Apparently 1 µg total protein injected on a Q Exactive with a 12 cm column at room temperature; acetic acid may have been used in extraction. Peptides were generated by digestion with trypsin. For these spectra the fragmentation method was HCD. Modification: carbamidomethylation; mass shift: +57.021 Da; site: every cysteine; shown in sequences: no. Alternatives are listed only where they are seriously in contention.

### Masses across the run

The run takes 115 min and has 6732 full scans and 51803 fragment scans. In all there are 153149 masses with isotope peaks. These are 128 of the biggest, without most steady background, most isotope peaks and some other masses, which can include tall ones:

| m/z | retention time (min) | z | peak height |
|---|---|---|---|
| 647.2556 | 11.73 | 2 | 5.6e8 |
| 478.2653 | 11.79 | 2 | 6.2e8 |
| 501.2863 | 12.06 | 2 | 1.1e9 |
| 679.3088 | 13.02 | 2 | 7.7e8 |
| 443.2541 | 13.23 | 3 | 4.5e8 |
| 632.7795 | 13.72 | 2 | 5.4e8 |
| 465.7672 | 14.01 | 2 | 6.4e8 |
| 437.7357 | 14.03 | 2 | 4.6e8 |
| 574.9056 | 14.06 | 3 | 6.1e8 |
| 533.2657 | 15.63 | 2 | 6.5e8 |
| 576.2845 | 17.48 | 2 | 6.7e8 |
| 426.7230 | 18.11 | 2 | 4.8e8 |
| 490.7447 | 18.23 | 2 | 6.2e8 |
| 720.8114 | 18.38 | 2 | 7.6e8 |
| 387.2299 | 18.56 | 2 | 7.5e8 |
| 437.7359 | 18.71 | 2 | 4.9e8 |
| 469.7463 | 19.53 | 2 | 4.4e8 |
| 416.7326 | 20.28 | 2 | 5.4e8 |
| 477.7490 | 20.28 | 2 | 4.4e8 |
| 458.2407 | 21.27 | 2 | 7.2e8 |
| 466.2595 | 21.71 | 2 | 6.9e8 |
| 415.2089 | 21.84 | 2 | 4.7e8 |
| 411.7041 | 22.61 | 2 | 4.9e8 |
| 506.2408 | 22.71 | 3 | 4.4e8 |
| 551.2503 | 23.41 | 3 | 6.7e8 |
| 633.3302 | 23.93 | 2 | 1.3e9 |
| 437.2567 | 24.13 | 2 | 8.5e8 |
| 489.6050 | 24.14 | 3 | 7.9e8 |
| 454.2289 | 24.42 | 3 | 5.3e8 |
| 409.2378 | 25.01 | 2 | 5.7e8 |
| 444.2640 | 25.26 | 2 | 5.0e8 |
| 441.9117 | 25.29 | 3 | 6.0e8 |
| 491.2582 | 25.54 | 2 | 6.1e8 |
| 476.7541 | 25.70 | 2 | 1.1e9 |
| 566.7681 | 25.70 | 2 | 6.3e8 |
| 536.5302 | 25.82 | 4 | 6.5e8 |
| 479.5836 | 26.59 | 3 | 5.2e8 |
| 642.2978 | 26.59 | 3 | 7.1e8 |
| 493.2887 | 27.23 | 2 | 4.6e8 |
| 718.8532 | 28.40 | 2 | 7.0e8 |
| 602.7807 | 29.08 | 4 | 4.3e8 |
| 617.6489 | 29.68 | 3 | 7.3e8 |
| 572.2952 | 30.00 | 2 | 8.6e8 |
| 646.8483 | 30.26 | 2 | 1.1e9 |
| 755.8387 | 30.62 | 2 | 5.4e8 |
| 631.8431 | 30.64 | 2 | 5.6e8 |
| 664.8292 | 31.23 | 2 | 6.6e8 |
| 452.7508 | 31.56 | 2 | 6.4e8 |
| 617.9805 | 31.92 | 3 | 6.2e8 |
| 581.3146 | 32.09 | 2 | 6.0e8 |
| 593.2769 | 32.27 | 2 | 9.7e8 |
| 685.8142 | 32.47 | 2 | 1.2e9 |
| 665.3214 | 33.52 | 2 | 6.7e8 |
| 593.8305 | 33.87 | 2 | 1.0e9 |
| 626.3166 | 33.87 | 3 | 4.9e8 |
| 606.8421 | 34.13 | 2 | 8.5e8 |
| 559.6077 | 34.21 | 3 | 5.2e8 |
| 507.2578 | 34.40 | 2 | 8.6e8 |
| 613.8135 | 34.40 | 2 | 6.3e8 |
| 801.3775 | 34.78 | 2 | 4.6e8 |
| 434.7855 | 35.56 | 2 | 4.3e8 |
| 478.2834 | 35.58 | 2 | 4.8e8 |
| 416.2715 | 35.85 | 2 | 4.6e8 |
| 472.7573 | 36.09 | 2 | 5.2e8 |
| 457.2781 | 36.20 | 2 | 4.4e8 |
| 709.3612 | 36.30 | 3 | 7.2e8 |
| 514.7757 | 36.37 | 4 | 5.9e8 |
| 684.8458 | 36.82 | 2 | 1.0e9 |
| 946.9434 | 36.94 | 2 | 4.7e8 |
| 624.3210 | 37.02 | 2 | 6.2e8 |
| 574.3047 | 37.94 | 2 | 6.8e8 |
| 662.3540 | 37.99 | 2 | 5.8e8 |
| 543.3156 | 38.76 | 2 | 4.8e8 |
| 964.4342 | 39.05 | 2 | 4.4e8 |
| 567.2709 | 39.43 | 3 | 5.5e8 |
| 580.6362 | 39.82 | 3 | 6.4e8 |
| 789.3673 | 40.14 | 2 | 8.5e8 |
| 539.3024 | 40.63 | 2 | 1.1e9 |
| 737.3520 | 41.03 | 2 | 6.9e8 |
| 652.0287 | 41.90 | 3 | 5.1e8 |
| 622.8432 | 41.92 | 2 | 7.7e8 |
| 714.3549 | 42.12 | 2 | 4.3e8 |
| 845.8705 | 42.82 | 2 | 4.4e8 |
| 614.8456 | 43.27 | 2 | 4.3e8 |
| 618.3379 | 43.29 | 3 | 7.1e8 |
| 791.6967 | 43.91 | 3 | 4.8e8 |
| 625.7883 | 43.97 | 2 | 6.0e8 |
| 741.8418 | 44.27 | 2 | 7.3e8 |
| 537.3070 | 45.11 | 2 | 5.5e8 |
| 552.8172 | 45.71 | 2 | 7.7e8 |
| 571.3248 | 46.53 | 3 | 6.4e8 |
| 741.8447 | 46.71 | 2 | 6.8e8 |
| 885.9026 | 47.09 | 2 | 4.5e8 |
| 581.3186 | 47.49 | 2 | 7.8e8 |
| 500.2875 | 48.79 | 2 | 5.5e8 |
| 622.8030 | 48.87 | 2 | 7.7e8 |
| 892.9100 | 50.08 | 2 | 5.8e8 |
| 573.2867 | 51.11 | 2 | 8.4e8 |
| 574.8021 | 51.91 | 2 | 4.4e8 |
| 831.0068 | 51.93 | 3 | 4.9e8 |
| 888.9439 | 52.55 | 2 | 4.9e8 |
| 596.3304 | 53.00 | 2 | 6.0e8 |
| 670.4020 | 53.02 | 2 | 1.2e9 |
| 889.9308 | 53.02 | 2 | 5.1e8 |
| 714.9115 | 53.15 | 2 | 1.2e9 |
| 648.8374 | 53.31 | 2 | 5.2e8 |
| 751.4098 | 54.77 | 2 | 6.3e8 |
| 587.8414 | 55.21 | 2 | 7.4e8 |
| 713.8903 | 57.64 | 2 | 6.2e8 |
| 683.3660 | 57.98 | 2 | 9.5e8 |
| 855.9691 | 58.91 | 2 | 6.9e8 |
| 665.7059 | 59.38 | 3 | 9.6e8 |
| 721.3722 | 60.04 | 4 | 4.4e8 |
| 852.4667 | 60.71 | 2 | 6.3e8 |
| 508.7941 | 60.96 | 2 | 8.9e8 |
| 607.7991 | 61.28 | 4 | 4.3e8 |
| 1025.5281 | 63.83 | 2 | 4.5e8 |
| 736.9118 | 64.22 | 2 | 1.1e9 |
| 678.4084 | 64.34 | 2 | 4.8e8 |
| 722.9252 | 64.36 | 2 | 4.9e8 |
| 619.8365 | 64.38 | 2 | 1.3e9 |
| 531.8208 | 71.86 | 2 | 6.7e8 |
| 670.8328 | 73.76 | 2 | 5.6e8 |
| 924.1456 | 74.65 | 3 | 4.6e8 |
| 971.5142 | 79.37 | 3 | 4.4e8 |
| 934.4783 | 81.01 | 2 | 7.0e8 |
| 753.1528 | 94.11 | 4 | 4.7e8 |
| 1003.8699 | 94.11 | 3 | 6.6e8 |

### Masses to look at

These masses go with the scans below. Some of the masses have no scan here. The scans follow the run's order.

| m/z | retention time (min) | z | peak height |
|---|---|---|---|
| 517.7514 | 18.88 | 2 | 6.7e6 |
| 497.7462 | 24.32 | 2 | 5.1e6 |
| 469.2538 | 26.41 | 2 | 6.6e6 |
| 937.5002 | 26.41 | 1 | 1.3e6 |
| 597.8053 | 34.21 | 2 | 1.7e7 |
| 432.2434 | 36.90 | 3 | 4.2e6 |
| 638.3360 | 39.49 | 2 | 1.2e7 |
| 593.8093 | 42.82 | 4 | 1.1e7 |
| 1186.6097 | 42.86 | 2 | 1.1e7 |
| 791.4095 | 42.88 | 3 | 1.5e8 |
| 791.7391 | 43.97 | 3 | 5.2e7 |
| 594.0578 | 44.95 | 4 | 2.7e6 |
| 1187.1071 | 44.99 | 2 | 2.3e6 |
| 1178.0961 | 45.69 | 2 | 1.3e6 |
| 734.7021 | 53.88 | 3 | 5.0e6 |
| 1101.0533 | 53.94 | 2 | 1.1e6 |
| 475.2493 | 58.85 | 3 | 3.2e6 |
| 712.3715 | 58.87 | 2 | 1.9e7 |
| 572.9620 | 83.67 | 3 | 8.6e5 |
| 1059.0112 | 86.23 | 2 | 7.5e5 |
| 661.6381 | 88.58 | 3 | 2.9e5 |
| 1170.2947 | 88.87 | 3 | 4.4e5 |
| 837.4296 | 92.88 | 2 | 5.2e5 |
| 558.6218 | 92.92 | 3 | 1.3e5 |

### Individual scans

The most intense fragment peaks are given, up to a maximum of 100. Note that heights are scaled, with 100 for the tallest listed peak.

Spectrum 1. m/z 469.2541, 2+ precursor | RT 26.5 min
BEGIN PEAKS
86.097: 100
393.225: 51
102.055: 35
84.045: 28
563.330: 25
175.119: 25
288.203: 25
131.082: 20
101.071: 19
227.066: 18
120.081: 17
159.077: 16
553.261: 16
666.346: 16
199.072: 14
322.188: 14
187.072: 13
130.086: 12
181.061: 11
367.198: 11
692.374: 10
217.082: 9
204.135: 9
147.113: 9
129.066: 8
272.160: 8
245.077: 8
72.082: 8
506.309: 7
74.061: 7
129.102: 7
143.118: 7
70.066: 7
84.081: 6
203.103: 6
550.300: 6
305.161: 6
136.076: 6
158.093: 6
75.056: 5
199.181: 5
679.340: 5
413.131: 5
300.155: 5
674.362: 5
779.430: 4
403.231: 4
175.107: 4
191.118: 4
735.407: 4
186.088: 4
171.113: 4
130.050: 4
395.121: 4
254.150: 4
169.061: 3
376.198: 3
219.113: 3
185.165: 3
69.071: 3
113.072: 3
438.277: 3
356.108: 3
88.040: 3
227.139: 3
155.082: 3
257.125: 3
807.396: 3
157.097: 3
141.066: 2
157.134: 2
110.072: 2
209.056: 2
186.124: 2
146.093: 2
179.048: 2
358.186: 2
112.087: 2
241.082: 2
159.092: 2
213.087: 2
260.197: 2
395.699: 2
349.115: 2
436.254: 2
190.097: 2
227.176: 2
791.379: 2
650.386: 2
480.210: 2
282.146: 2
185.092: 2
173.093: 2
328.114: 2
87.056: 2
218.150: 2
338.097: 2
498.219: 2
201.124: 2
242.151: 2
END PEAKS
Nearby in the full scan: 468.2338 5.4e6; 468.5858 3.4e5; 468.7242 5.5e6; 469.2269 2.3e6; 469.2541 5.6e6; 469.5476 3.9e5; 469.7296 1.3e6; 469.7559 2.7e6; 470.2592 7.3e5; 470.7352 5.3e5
Top candidate: SAILGEYGK - confident, 99%
Fragment annotation: 84.045 [immonium E-H2O] | 84.081 [immonium K-NH3] | 86.097 [immonium L/I] | 102.055 [immonium E] | 129.102 [y1-H2O] | 130.086 [y1-NH3] | 131.082 [a2] | 136.076 [immonium Y] | 141.066 [b2-H2O] | 147.113 [y1] | 159.077 [b2] | 186.124 [y2-H2O] | 204.135 [y2] | 254.150 [b3-H2O] | 272.160 [b3] | 282.146 [internal LGE-H2O] | 300.155 [internal LGE] | 367.198 [y3] | 553.261 [y5] | 666.346 [y6] | 779.430 [y7]
Likely co-fragmented peptide: AGQEFDLR, 2+, precursor 468.23. Ions: 129.066 [b2] | 175.119 [y1] | 257.125 [b3] | 288.203 [y2] | 403.231 [y3] | 550.300 [y4] | 679.340 [y5] | 807.396 [y6]

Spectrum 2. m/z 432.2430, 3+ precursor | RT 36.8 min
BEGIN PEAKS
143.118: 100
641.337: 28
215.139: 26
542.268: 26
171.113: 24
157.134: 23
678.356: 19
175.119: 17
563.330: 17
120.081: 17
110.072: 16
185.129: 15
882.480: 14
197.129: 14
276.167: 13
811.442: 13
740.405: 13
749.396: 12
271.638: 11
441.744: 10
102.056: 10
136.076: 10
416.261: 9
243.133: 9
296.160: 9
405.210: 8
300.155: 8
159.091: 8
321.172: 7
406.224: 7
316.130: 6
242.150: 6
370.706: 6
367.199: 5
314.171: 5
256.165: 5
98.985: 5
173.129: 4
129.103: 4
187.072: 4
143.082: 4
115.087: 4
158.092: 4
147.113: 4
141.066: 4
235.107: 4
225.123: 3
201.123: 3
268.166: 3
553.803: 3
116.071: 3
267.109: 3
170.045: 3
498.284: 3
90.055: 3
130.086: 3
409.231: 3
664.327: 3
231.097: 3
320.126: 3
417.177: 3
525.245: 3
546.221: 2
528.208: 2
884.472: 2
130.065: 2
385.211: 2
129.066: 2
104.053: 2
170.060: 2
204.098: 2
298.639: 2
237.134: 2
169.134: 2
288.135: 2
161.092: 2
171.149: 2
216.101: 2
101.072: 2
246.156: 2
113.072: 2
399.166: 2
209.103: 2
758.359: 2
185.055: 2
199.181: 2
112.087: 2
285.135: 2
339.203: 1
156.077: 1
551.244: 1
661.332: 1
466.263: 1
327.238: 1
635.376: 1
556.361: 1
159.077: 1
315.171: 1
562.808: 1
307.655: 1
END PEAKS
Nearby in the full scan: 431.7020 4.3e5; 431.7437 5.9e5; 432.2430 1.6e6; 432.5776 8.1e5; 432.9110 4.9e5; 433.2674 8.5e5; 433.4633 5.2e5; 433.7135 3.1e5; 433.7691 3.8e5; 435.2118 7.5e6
Top candidate: GIELAAVVHETR - confident, 99%
Fragment annotation: 102.056 [immonium E] | 110.072 [immonium H] | 112.087 [immonium R-NH3] | 115.087 [internal AA-CO] | 143.082 [internal AA] | 143.118 [a2] | 157.134 [internal LA-CO] | 158.092 [y1-NH3] | 171.113 [b2] | 175.119 [y1] | 185.129 [internal LA] | 215.139 [internal IE-CO] | 225.123 [internal IE-H2O] | 231.097 [internal ET] | 237.134 [internal VH] | 242.150 [internal AAV] | 243.133 [internal IE] | 256.165 [internal LAA] | 267.109 [internal HE] | 271.638 [y4(2+)] | 276.167 [y2] | 296.160 [internal ELA-H2O] | 300.155 [b3] | 314.171 [internal ELA] | 321.172 [y5(2+)] | 370.706 [y6(2+)] | 385.211 [internal ELAA] | 405.210 [y3] | 406.224 [y7(2+)] | 441.744 [y8(2+)] | 466.263 [b5-H2O] | 498.284 [y9(2+)] | 525.245 [y4-NH3] | 542.268 [y4] | 553.803 [y10-H2O(2+)] | 562.808 [y10(2+)] | 641.337 [y5] | 740.405 [y6] | 811.442 [y7] | 882.480 [y8]

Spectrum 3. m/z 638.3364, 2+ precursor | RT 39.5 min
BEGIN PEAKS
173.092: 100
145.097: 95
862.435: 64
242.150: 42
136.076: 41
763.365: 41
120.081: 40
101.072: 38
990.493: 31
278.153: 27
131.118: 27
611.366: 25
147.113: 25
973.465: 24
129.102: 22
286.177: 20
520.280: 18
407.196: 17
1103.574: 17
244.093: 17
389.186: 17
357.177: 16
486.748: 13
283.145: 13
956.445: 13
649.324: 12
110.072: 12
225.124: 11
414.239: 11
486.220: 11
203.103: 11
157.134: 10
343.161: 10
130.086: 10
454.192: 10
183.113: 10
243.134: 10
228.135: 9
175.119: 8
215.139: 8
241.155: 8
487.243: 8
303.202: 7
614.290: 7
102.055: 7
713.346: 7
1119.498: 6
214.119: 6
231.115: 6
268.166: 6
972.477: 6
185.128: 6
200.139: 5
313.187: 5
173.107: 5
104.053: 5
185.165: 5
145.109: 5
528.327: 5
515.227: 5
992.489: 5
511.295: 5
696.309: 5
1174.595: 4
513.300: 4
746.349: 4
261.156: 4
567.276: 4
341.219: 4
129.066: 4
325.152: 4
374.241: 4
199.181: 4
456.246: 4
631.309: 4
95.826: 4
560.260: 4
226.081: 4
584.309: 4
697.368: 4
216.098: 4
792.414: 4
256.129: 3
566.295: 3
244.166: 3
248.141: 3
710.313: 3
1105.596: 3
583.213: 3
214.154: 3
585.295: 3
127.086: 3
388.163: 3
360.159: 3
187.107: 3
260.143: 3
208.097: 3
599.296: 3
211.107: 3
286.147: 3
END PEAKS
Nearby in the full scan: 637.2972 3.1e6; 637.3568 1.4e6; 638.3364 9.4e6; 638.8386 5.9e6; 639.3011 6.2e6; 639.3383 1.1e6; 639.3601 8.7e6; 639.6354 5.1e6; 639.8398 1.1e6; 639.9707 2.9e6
Top candidate: TALQVNELEMK - confident, 99%
Fragment annotation: 101.072 [immonium Q] | 102.055 [immonium E] | 104.053 [immonium M] | 129.102 [y1-H2O] | 130.086 [y1-NH3] | 145.097 [a2] | 147.113 [y1] | 157.134 [internal AL-CO] | 173.092 [b2] | 185.128 [internal AL] | 200.139 [internal QV-CO] | 214.119 [internal VN] | 214.154 [internal LQ-CO] | 215.139 [internal EL-CO] | 216.098 [internal NE-CO] | 225.124 [internal EL-H2O] | 226.081 [internal NE-H2O] | 228.135 [internal QV] | 242.150 [internal LQ] | 243.134 [internal EL] | 244.093 [internal NE] | 260.143 [y2-H2O] | 268.166 [b3-H2O] | 278.153 [y2] | 286.177 [b3] | 313.187 [internal ALQ] | 325.152 [internal VNE-H2O] | 341.219 [internal LQV] | 343.161 [internal VNE] | 357.177 [internal NEL] | 389.186 [y3-H2O] | 407.196 [y3] | 414.239 [b4] | 456.246 [internal VNEL] | 486.220 [internal NELE] | 486.748 [y8-H2O(2+)] | 513.300 [b5] | 520.280 [y4] | 631.309 [y5-H2O] | 649.324 [y5] | 763.365 [y6] | 862.435 [y7] | 972.477 [y8-H2O] | 973.465 [y8-NH3] | 990.493 [y8] | 1103.574 [y9]

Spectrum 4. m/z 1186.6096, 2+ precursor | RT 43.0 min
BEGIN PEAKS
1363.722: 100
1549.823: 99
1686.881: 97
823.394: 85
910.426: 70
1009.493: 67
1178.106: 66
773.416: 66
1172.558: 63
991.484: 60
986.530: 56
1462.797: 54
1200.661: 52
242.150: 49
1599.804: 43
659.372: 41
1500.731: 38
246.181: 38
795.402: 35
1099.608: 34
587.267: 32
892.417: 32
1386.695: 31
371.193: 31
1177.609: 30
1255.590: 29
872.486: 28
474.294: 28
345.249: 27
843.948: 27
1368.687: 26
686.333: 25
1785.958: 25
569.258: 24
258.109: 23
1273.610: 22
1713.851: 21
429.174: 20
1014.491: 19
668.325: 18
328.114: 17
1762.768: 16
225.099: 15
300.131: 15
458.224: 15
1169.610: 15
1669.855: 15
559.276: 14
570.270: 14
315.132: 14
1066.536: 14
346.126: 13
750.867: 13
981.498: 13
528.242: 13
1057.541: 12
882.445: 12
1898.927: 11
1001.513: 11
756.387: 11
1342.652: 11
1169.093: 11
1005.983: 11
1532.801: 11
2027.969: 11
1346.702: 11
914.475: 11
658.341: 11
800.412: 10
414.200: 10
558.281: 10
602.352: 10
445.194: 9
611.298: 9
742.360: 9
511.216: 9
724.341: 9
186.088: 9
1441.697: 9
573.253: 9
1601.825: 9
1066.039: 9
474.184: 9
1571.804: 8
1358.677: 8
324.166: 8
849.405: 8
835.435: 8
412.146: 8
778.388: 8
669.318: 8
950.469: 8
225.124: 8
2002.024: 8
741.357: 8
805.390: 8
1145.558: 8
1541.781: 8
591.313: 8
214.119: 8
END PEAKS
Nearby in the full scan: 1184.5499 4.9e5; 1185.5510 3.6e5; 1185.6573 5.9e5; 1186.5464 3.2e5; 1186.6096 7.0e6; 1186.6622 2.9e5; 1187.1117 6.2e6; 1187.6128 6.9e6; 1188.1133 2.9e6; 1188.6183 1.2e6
Top candidate: LQESEVHSVYTLNVNGQEVVK - confident, 99%
Fragment annotation: 186.088 [internal GQ] | 214.119 [internal NV] | 225.099 [internal HS] | 225.124 [b2-NH3] | 242.150 [b2] | 246.181 [y2] | 258.109 [internal QE] | 300.131 [internal NGQ] | 315.132 [internal GQE] | 324.166 [internal VHS] | 328.114 [internal ESE-H2O] | 345.249 [y3] | 346.126 [internal ESE] | 371.193 [b3] | 414.200 [internal GQEV] | 429.174 [internal NGQE] | 445.194 [internal ESEV] | 458.224 [b4] | 474.184 [internal QESE] | 474.294 [y4] | 559.276 [a5] | 569.258 [b5-H2O] | 587.267 [b5] | 602.352 [y5] | 658.341 [a6] | 659.372 [y6] | 668.325 [b6-H2O] | 686.333 [b6] | 742.360 [b13-NH3(2+)] | 750.867 [b13(2+)] | 756.387 [y7-NH3] | 773.416 [y7] | 795.402 [a7] | 800.412 [b14(2+)] | 805.390 [b7-H2O] | 823.394 [b7] | 835.435 [y15-NH3(2+)] | 843.948 [y15(2+)] | 872.486 [y8] | 892.417 [b8-H2O] | 910.426 [b8] | 981.498 [a9] | 986.530 [y9] | 991.484 [b9-H2O] | 1001.513 [y18(2+)] | 1005.983 [b18-NH3(2+)] | 1009.493 [b9] | 1014.491 [b18(2+)] | 1066.039 [y19(2+)] | 1066.536 [y19(2+) 13C] | 1099.608 [y10] | 1172.558 [b10] | 1177.609 [precursor-H2O(2+)] | 1178.106 [precursor-NH3(2+)] | 1200.661 [y11] | 1255.590 [b11-H2O] | 1273.610 [b11] | 1346.702 [y12-NH3] | 1363.722 [y12] | 1368.687 [b12-H2O] | 1386.695 [b12] | 1462.797 [y13] | 1500.731 [b13] | 1532.801 [y14-NH3] | 1549.823 [y14] | 1571.804 [a14] | 1599.804 [b14] | 1669.855 [y15-NH3] | 1686.881 [y15] | 1713.851 [b15] | 1785.958 [y16] | 1898.927 [b17] | 2002.024 [y18] | 2027.969 [b18]

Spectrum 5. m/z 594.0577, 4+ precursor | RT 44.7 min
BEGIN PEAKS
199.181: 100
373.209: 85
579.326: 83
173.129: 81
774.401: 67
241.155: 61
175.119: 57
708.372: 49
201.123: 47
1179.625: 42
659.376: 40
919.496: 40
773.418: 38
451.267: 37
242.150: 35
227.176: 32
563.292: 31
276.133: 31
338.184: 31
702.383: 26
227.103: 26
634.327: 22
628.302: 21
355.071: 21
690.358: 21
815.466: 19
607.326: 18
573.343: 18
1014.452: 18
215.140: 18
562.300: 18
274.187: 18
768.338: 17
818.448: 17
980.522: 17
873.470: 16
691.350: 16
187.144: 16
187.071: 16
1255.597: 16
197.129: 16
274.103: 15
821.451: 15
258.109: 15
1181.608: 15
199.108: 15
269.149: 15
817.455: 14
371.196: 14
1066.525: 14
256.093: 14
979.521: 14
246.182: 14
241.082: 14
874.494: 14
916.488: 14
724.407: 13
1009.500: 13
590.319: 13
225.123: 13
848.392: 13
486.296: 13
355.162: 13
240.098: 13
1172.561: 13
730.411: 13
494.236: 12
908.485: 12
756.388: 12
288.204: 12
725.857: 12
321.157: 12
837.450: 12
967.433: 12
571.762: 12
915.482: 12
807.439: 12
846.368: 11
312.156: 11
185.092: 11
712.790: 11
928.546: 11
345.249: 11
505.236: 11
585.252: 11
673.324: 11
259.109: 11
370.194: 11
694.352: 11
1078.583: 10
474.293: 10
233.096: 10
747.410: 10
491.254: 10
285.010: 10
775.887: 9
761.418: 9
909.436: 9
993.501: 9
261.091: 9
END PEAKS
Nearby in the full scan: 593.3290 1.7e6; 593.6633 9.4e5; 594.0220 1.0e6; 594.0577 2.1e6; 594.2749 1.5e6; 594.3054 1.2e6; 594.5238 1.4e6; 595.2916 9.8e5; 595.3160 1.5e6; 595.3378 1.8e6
Compared with scan 4, this peptide measures about 1.00 Da heavier. Recurring here: that scan's b2, b3, b9, b10, y2, y3, y4 and y6. Moved by the same mass, divided by the ion's charge: scan 4's y7 to 774.401, y8 to 873.470, y19(2+) to 1066.525.
Top candidate: LQESEVHSVYTLNVN(+0.98)GQEVVK - probable, 95%
Fragment annotation: 173.129 [y3(2+)] | 225.123 [b2-NH3] | 242.150 [b2] | 246.182 [y2] | 345.249 [y3] | 371.196 [b3] | 474.293 [y4] | 563.292 [y15(3+)] | 628.302 [b11-H2O(2+)] | 659.376 [y6] | 756.388 [y7-H2O] | 774.401 [y7] | 873.470 [y8] | 993.501 [y18-NH3(2+)] | 1009.500 [b9] | 1066.525 [y19(2+)] | 1172.561 [b10] | 1255.597 [b11-H2O]

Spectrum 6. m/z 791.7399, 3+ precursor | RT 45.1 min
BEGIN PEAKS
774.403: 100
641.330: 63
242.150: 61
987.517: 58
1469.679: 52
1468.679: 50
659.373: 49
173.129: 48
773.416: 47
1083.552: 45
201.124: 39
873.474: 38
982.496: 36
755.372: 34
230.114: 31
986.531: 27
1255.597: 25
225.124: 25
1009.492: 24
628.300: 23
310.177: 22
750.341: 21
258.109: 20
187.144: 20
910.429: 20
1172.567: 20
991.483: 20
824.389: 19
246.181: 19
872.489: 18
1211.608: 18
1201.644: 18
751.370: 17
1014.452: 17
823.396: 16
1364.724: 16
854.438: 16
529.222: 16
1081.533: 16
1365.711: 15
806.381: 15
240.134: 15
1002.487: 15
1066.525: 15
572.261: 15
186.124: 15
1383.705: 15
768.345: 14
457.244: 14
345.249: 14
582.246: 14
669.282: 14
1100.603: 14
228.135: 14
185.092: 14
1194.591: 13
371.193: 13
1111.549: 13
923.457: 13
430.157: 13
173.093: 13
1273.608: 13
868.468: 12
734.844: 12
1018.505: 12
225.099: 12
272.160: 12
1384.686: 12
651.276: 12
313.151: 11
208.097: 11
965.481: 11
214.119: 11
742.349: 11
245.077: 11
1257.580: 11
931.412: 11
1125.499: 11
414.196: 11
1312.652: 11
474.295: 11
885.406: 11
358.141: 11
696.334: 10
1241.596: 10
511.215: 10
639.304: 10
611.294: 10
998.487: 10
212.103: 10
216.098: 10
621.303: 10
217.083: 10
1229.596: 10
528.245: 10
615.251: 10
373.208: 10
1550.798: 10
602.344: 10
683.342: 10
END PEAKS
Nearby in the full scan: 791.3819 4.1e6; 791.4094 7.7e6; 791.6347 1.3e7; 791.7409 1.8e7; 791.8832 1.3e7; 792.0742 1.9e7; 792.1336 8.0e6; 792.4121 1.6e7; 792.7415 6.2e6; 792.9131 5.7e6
Same neutral mass as scan 5, at another charge and at about the same time. Shared peaks include scan 5's y2, y3, y3(2+), y4, y6, y7, y8 and y19(2+).
Top candidate: LQESEVHSVYTLNVN(+0.98)GQEVVK - likely, 75% or LQESEVHSVYTLN(+0.98)VNGQEVVK - unlikely, 25%
Fragment annotation for the leading candidate: 173.129 [y3(2+)] | 225.124 [b2-NH3] | 242.150 [b2] | 246.181 [y2] | 345.249 [y3] | 371.193 [b3] | 414.196 [internal GQEV] | 430.157 [internal N(+0.98)GQE] | 474.295 [y4] | 602.344 [y5] | 628.300 [b11-H2O(2+)] | 659.373 [y6] | 742.349 [b13-NH3(2+)] | 774.403 [y7] | 806.381 [b7-NH3] | 823.396 [b7] | 873.474 [y8] | 910.429 [b8] | 987.517 [y9] | 991.483 [b9-H2O] | 1009.492 [b9] | 1066.525 [y19(2+)] | 1083.552 [y10-NH3] | 1100.603 [y10] | 1172.567 [b10] | 1201.644 [y11] | 1255.597 [b11-H2O] | 1273.608 [b11] | 1364.724 [y12] | 1550.798 [y14]

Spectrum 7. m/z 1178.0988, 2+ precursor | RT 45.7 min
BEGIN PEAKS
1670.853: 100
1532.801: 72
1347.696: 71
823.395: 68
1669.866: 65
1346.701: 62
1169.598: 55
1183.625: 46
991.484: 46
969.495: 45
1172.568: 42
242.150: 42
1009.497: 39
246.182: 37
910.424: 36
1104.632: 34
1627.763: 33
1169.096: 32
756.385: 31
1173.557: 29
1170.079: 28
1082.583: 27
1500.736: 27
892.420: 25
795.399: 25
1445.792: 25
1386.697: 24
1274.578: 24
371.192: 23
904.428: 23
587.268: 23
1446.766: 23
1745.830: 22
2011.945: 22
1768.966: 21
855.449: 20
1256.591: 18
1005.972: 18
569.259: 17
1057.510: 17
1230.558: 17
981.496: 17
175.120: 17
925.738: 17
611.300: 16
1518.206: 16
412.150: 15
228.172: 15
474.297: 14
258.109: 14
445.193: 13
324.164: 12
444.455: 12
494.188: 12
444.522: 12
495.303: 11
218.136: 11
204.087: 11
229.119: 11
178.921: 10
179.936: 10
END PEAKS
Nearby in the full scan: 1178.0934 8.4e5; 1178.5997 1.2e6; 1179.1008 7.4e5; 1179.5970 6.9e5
Against scan 4, the neutral mass is about 17.02 Da lighter. Recurring here: scan 4's b7, b8, b9, b10, b12, b13, y2 and y4. Moved by the same mass, divided by the ion's charge: that scan's b18(2+) to 1005.972, y7 to 756.385, y8 to 855.449, y9 to 969.495, y10 to 1082.583.
Top candidate: LQESEVHSVYTLNVN(-17.03)GQEVVK - possible, 55% or LQESEVHSVYTLNVNGQ(-17.03)EVVK - unlikely, 20%
Fragment annotation for the leading candidate: 228.172 [y2-H2O] | 229.119 [internal EV] | 242.150 [b2] | 246.182 [y2] | 258.109 [internal QE] | 324.164 [internal VHS] | 371.192 [b3] | 412.150 [internal N(-17.03)GQE] | 445.193 [internal ESEV] | 474.297 [y4] | 569.259 [b5-H2O] | 587.268 [b5] | 756.385 [y7] | 795.399 [a7] | 823.395 [b7] | 855.449 [y8] | 892.420 [b8-H2O] | 910.424 [b8] | 969.495 [y9] | 981.496 [a9] | 991.484 [b9-H2O] | 1005.972 [b18(2+)] | 1009.497 [b9] | 1057.510 [y19(2+)] | 1082.583 [y10] | 1169.096 [precursor-H2O(2+)] | 1169.598 [precursor-NH3(2+)] | 1172.568 [b10] | 1183.625 [y11] | 1256.591 [b11-NH3] | 1346.701 [y12] | 1347.696 [y12 13C] | 1386.697 [b12] | 1445.792 [y13] | 1500.736 [b13] | 1532.801 [y14] | 1669.866 [y15]

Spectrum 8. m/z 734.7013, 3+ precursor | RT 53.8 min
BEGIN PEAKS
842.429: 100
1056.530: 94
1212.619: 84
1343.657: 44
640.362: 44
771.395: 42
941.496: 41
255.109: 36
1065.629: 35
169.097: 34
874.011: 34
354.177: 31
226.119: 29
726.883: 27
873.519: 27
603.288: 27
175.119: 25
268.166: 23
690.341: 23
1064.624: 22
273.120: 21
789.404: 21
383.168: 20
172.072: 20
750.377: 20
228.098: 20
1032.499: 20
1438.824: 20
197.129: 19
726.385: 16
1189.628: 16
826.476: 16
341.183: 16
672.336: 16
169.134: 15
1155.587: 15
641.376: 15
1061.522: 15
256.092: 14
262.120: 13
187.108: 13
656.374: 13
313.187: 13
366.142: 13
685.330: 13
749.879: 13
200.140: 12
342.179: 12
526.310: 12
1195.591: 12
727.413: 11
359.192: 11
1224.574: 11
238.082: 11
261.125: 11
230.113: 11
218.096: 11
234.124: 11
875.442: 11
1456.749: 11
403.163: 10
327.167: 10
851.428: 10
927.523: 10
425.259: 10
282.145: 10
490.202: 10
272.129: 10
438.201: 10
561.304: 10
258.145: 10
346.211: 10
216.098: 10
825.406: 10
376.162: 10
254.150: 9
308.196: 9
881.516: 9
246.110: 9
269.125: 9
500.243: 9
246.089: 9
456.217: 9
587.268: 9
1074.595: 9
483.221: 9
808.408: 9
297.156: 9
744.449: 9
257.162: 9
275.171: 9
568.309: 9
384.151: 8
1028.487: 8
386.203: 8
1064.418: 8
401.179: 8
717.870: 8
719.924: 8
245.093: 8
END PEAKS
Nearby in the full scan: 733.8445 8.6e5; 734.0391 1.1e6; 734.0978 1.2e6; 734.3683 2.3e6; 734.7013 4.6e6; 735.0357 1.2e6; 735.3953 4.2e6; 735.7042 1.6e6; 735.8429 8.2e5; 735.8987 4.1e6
Top candidate: NGTQVSGTIMGVDVAMNTHLR at M+1 - confident, 99%
Fragment annotation: 169.097 [internal VS-H2O] | 172.072 [b2] | 175.119 [y1] | 187.108 [internal VS] | 216.098 [internal NT] | 218.096 [internal MN-CO] | 228.098 [internal SGT-H2O] | 230.113 [internal TQ] | 246.089 [internal MN] | 246.110 [internal SGT] | 255.109 [b3-H2O] | 256.092 [b3-NH3] | 273.120 [b3] | 359.192 [internal SGTI] | 383.168 [b4-H2O] | 384.151 [b4-NH3] | 386.203 [y6(2+)] | 401.179 [b4] | 403.163 [internal MGVD] | 425.259 [y3] | 483.221 [b5-NH3] | 500.243 [b5] | 526.310 [y4] | 640.362 [y5] | 672.336 [y12(2+)] | 771.395 [y6] | 825.406 [y7-NH3] | 842.429 [y7] | 851.428 [y16(2+)] | 941.496 [y8] | 1028.487 [b11-H2O] | 1056.530 [y9] | 1155.587 [y10] | 1195.591 [y11-NH3] | 1212.619 [y11] | 1343.657 [y12] | 1456.749 [y13]

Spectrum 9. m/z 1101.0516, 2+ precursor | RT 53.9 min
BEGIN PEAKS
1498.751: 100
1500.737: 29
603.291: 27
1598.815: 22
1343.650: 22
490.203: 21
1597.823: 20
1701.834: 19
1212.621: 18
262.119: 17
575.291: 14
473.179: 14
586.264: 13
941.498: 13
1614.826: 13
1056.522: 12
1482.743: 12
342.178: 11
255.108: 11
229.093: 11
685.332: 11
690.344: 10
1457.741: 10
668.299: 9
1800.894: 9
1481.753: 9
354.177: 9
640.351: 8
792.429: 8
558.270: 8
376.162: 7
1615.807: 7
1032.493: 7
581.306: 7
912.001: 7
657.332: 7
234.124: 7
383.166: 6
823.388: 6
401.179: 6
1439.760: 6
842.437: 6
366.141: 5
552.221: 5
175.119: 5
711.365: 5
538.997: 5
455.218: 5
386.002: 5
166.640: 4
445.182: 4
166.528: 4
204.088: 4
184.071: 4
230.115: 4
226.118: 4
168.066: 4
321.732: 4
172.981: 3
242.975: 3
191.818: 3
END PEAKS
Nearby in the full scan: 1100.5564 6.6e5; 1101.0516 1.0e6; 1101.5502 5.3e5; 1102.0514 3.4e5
Top candidate: NGTQVSGTIMGVDVAMNTHLR - confident, 99%
Fragment annotation: 175.119 [y1] | 255.108 [b3-H2O] | 383.166 [b4-H2O] | 401.179 [b4] | 640.351 [y5] | 842.437 [y7] | 941.498 [y8] | 1056.522 [y9] | 1212.621 [y11] | 1343.650 [y12] | 1614.826 [y15] | 1701.834 [y16] | 1800.894 [y17]

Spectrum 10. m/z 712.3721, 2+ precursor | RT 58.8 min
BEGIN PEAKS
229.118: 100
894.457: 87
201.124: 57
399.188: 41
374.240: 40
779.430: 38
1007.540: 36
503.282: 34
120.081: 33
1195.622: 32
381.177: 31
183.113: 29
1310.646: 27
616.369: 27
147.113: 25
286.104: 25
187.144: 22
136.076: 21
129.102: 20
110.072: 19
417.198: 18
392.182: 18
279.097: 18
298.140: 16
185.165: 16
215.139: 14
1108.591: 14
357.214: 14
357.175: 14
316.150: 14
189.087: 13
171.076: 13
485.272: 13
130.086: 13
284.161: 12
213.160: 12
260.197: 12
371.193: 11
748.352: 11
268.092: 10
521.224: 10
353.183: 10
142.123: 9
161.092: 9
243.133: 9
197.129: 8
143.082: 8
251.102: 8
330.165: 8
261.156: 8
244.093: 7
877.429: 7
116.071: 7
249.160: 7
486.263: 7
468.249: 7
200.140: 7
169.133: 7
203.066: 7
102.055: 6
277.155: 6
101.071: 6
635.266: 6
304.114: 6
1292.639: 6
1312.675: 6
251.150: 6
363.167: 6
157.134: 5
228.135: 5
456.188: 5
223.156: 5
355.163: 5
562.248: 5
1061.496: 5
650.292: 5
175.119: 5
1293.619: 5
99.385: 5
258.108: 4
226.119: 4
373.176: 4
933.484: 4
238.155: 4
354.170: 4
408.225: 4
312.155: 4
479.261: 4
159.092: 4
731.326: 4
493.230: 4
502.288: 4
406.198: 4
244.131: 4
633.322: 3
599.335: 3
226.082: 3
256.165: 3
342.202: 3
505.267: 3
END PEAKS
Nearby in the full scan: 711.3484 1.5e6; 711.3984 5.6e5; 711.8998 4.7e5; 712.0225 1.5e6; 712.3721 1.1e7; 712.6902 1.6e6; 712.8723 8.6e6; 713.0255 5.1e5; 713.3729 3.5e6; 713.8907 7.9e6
Top candidate: IDSTIDYLENLK - confident, 99%
Fragment annotation: 102.055 [immonium E] | 129.102 [y1-H2O] | 130.086 [y1-NH3] | 136.076 [immonium Y] | 147.113 [y1] | 161.092 [internal ST-CO] | 171.076 [internal ST-H2O] | 187.144 [internal TI-CO] | 189.087 [internal ST] | 197.129 [internal TI-H2O] | 200.140 [internal NL-CO] | 201.124 [a2] | 203.066 [internal DS] | 215.139 [internal TI] | 226.082 [internal EN-H2O] | 228.135 [internal NL] | 229.118 [b2] | 243.133 [internal LE] | 244.093 [internal EN] | 249.160 [internal YL-CO] | 251.102 [internal DY-CO] | 260.197 [y2] | 277.155 [internal YL] | 279.097 [internal DY] | 286.104 [internal DST-H2O] | 298.140 [b3-H2O] | 304.114 [internal DST] | 312.155 [internal TID-H2O] | 316.150 [b3] | 330.165 [internal TID] | 357.175 [internal LEN] | 357.214 [y3-NH3] | 374.240 [y3] | 392.182 [internal IDY] | 399.188 [b4-H2O] | 406.198 [internal YLE] | 417.198 [b4] | 485.272 [y4-H2O] | 493.230 [internal TIDY] | 503.282 [y4] | 505.267 [internal IDYL] | 521.224 [internal DYLE] | 599.335 [y5-NH3] | 616.369 [y5] | 779.430 [y6] | 877.429 [y7-NH3] | 894.457 [y7] | 1007.540 [y8] | 1108.591 [y9] | 1195.622 [y10] | 1292.639 [y11-H2O] | 1293.619 [y11-NH3] | 1310.646 [y11]

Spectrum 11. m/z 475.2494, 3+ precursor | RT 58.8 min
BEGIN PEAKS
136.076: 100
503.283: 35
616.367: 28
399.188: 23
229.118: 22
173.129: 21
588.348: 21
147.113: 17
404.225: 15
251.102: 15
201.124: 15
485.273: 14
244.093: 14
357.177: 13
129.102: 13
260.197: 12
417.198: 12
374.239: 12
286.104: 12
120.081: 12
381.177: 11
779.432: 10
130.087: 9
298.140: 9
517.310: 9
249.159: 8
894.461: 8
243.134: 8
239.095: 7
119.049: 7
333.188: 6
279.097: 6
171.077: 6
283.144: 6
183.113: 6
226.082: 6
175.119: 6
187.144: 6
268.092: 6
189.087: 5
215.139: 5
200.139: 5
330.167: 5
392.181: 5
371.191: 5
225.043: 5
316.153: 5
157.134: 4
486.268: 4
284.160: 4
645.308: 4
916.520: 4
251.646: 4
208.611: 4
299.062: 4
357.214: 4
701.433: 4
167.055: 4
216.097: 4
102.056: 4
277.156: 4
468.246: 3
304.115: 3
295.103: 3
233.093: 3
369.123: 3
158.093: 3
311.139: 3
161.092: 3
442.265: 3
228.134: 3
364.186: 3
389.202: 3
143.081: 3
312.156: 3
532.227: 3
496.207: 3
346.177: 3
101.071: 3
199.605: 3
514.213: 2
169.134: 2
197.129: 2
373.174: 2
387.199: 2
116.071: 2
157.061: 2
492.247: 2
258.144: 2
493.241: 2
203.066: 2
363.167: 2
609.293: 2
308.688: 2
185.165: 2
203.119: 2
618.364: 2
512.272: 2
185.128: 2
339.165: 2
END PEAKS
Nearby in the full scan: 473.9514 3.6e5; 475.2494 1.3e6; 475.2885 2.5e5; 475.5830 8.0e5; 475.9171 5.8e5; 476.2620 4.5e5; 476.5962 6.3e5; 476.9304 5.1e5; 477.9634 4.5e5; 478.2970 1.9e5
The same neutral mass as scan 10, in a different charge state and at about the same time. The peaks in common include scan 10's b4, y1, y2, y3, y4, y5, y6 and y7.
Top candidate: IDSTIDYLENLK - confident, 99%
Fragment annotation: 102.056 [immonium E] | 129.102 [y1-H2O] | 130.087 [y1-NH3] | 136.076 [immonium Y] | 147.113 [y1] | 161.092 [internal ST-CO] | 171.077 [internal ST-H2O] | 187.144 [internal TI-CO] | 189.087 [internal ST] | 197.129 [internal TI-H2O] | 200.139 [internal NL-CO] | 201.124 [a2] | 203.066 [internal DS] | 215.139 [internal TI] | 216.097 [internal EN-CO] | 226.082 [internal EN-H2O] | 228.134 [internal NL] | 229.118 [b2] | 243.134 [internal LE] | 244.093 [internal EN] | 249.159 [internal YL-CO] | 251.102 [internal DY-CO] | 260.197 [y2] | 277.156 [internal YL] | 279.097 [internal DY] | 286.104 [internal DST-H2O] | 298.140 [b3-H2O] | 304.115 [internal DST] | 308.688 [y5(2+)] | 312.156 [internal TID-H2O] | 316.153 [b3] | 330.167 [internal TID] | 339.165 [internal LEN-H2O] | 357.177 [internal LEN] | 357.214 [y3-NH3] | 374.239 [y3] | 389.202 [a4] | 392.181 [internal IDY] | 399.188 [b4-H2O] | 417.198 [b4] | 485.273 [y4-H2O] | 503.283 [y4] | 512.272 [b5-H2O] | 616.367 [y5] | 645.308 [b6] | 779.432 [y6] | 894.461 [y7]

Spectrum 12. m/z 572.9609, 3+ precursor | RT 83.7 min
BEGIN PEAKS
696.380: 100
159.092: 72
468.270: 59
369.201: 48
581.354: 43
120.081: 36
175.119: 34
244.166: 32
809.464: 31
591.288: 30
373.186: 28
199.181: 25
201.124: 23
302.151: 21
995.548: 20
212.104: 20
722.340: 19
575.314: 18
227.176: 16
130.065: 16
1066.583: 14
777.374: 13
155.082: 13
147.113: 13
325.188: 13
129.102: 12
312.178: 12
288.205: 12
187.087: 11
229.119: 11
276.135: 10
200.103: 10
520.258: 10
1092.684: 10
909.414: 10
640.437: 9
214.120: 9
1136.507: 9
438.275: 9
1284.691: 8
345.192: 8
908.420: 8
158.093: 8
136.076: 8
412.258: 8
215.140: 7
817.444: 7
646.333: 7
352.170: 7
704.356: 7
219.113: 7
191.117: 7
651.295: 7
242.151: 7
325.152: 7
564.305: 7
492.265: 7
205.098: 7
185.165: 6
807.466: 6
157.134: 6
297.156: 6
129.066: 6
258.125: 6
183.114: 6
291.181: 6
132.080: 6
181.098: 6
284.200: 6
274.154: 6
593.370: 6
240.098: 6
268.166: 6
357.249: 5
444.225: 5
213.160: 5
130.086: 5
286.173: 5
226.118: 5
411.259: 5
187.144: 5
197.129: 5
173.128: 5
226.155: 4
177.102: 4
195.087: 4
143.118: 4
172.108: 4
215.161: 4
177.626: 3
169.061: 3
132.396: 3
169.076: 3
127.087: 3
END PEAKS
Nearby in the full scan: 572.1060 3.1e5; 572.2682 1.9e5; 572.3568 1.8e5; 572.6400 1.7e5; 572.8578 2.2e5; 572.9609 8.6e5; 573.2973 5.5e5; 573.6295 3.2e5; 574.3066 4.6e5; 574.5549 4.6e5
Top candidate: MPGFAFAWLDIVGHR - confident, 99%
Fragment annotation: 120.081 [immonium F] | 127.087 [internal PG-CO] | 155.082 [internal PG] | 158.093 [y1-NH3] | 159.092 [immonium W] | 175.119 [y1] | 177.102 [internal GF-CO] | 185.165 [internal IV-CO] | 191.117 [internal FA-CO] | 195.087 [internal GH] | 201.124 [internal LD-CO] | 205.098 [internal GF] | 213.160 [internal IV] | 219.113 [internal FA] | 229.119 [internal LD] | 258.125 [a3] | 276.135 [internal GFA] | 291.181 [y5(2+)] | 302.151 [internal PGF] | 312.178 [y2] | 352.170 [y3-NH3] | 369.201 [y3] | 373.186 [internal PGFA] | 468.270 [y4] | 520.258 [internal PGFAF] | 581.354 [y5] | 651.295 [b6] | 696.380 [y6] | 722.340 [b7] | 809.464 [y7] | 908.420 [b8] | 995.548 [y8] | 1066.583 [y9] | 1284.691 [y11]

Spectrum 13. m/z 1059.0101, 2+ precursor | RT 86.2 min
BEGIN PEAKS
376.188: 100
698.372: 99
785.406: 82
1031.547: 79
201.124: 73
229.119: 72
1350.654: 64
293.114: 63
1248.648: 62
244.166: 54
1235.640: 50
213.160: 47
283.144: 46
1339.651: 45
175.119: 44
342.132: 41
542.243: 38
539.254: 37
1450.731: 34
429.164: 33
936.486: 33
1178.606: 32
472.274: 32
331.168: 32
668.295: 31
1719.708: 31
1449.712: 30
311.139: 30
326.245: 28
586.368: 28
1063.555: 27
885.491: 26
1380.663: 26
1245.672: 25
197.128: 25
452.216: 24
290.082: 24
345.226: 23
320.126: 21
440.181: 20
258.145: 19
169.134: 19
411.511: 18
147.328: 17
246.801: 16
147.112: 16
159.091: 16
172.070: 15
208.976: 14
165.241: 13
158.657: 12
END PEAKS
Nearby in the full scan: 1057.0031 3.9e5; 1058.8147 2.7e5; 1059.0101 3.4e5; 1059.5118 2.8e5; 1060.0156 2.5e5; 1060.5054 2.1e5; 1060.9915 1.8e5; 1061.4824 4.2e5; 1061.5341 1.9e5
Top candidate: DIFYEVDGFFVSPEDLPK - confident, 99%
Fragment annotation: 147.112 [y1] | 201.124 [a2] | 229.119 [b2] | 244.166 [y2] | 283.144 [internal FY-CO] | 293.114 [internal YE] | 311.139 [internal FY] | 320.126 [internal DGF] | 342.132 [internal PED] | 376.188 [b3] | 429.164 [internal SPED] | 440.181 [internal FYE] | 472.274 [y4] | 539.254 [b4] | 668.295 [b5] | 698.372 [y6] | 785.406 [y7] | 1031.547 [y9] | 1178.606 [y10] | 1235.640 [y11] | 1350.654 [y12] | 1449.712 [y13]

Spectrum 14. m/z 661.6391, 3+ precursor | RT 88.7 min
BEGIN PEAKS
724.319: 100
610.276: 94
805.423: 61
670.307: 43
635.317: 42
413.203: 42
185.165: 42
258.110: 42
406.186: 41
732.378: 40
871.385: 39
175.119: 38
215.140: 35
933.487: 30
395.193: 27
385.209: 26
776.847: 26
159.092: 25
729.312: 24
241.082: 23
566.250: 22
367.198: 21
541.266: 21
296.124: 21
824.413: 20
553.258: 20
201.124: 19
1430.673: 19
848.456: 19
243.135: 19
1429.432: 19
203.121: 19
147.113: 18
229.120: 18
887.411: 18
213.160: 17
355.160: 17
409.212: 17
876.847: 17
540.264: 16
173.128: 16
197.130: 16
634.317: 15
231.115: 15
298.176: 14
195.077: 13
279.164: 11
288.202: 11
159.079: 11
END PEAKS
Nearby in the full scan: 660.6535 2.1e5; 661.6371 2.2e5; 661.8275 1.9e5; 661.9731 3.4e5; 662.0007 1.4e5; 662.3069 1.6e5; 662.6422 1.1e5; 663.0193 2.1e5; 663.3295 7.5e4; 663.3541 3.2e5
Top candidate: (-17.03)-QTTVQEIEEAFNGFCAR - confident, 99%
Fragment annotation: 175.119 [y1] | 195.077 [b2-H2O] | 296.124 [b3-H2O] | 385.209 [a4] | 395.193 [b4-H2O] | 406.186 [y3] | 413.203 [b4] | 541.266 [b5] | 553.258 [y4] | 610.276 [y5] | 670.307 [b6] | 724.319 [y6] | 776.847 [y13-H2O(2+)] | 871.385 [y7]

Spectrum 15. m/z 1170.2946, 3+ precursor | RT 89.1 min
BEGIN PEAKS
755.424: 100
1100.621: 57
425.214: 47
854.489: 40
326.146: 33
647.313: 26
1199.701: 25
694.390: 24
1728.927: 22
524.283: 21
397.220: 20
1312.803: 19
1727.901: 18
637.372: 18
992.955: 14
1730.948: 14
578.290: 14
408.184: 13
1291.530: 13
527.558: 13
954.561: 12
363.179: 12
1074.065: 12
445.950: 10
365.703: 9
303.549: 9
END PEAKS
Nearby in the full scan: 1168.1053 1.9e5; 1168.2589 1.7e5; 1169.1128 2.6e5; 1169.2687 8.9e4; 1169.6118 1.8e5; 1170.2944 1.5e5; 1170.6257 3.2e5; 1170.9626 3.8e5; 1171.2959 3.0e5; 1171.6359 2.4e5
Top candidate: VLPNNVVAVTDLVESCEGSNVLVFVVPHQFVK - possible, 60%
Fragment annotation: 326.146 [internal PNN] | 363.179 [internal PHQ] | 425.214 [internal PNNV] | 524.283 [internal PNNVV] | 637.372 [b6] | 755.424 [y6] | 854.489 [y7] | 1100.621 [y9] | 1199.701 [y10] | 1312.803 [y11]

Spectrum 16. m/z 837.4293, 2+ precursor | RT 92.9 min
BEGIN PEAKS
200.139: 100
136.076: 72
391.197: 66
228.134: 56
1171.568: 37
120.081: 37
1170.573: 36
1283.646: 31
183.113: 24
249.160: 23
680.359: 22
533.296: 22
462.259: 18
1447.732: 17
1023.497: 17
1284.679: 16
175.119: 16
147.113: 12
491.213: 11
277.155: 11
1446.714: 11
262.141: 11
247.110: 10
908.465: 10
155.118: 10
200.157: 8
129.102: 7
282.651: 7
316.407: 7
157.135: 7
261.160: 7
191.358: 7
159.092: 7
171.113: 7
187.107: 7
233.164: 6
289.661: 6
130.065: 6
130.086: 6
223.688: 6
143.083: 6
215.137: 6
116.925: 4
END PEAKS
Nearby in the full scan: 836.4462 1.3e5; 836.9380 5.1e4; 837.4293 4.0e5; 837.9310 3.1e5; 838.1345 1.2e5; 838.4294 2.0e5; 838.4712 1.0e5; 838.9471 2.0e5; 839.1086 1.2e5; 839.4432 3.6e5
Top candidate: NLYLFDDIFASLDK - confident, 99%
Fragment annotation: 120.081 [immonium F] | 129.102 [y1-H2O] | 130.086 [y1-NH3] | 136.076 [immonium Y] | 147.113 [y1] | 200.139 [a2] | 228.134 [b2] | 233.164 [internal LF-CO] | 249.160 [internal LY-CO] | 261.160 [internal LF] | 262.141 [y2] | 277.155 [internal LY] | 391.197 [b3] | 462.259 [y4] | 491.213 [internal LFDD] | 533.296 [y5] | 680.359 [y6] | 908.465 [y8] | 1023.497 [y9] | 1170.573 [y10] | 1171.568 [y10 13C] | 1283.646 [y11] | 1446.714 [y12]

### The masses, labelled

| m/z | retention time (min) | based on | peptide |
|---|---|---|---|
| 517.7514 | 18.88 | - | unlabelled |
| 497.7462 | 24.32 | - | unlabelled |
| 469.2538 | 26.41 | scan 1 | SAILGEYGK |
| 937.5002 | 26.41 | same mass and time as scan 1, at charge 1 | SAILGEYGK |
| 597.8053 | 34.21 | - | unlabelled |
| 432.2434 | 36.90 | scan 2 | GIELAAVVHETR |
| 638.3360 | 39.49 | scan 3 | TALQVNELEMK |
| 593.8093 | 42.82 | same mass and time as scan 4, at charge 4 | LQESEVHSVYTLNVNGQEVVK |
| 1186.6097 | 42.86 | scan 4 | LQESEVHSVYTLNVNGQEVVK |
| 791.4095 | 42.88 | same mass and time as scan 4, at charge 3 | LQESEVHSVYTLNVNGQEVVK |
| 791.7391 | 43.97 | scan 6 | LQESEVHSVYTLNVN(+0.98)GQEVVK (site uncertain) |
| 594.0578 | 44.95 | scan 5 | LQESEVHSVYTLNVN(+0.98)GQEVVK |
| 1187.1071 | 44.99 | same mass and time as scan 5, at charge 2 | LQESEVHSVYTLNVN(+0.98)GQEVVK |
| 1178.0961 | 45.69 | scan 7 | LQESEVHSVYTLNVN(-17.03)GQEVVK (uncertain) |
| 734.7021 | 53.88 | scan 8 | NGTQVSGTIMGVDVAMNTHLR at M+1 |
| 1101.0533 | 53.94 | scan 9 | NGTQVSGTIMGVDVAMNTHLR |
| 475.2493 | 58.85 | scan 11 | IDSTIDYLENLK |
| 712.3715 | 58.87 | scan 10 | IDSTIDYLENLK |
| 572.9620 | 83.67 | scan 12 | MPGFAFAWLDIVGHR |
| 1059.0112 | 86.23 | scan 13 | DIFYEVDGFFVSPEDLPK |
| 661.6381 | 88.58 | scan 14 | (-17.03)-QTTVQEIEEAFNGFCAR |
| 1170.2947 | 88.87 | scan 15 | VLPNNVVAVTDLVESCEGSNVLVFVVPHQFVK (uncertain) |
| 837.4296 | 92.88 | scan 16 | NLYLFDDIFASLDK |
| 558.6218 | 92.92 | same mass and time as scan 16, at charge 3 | NLYLFDDIFASLDK |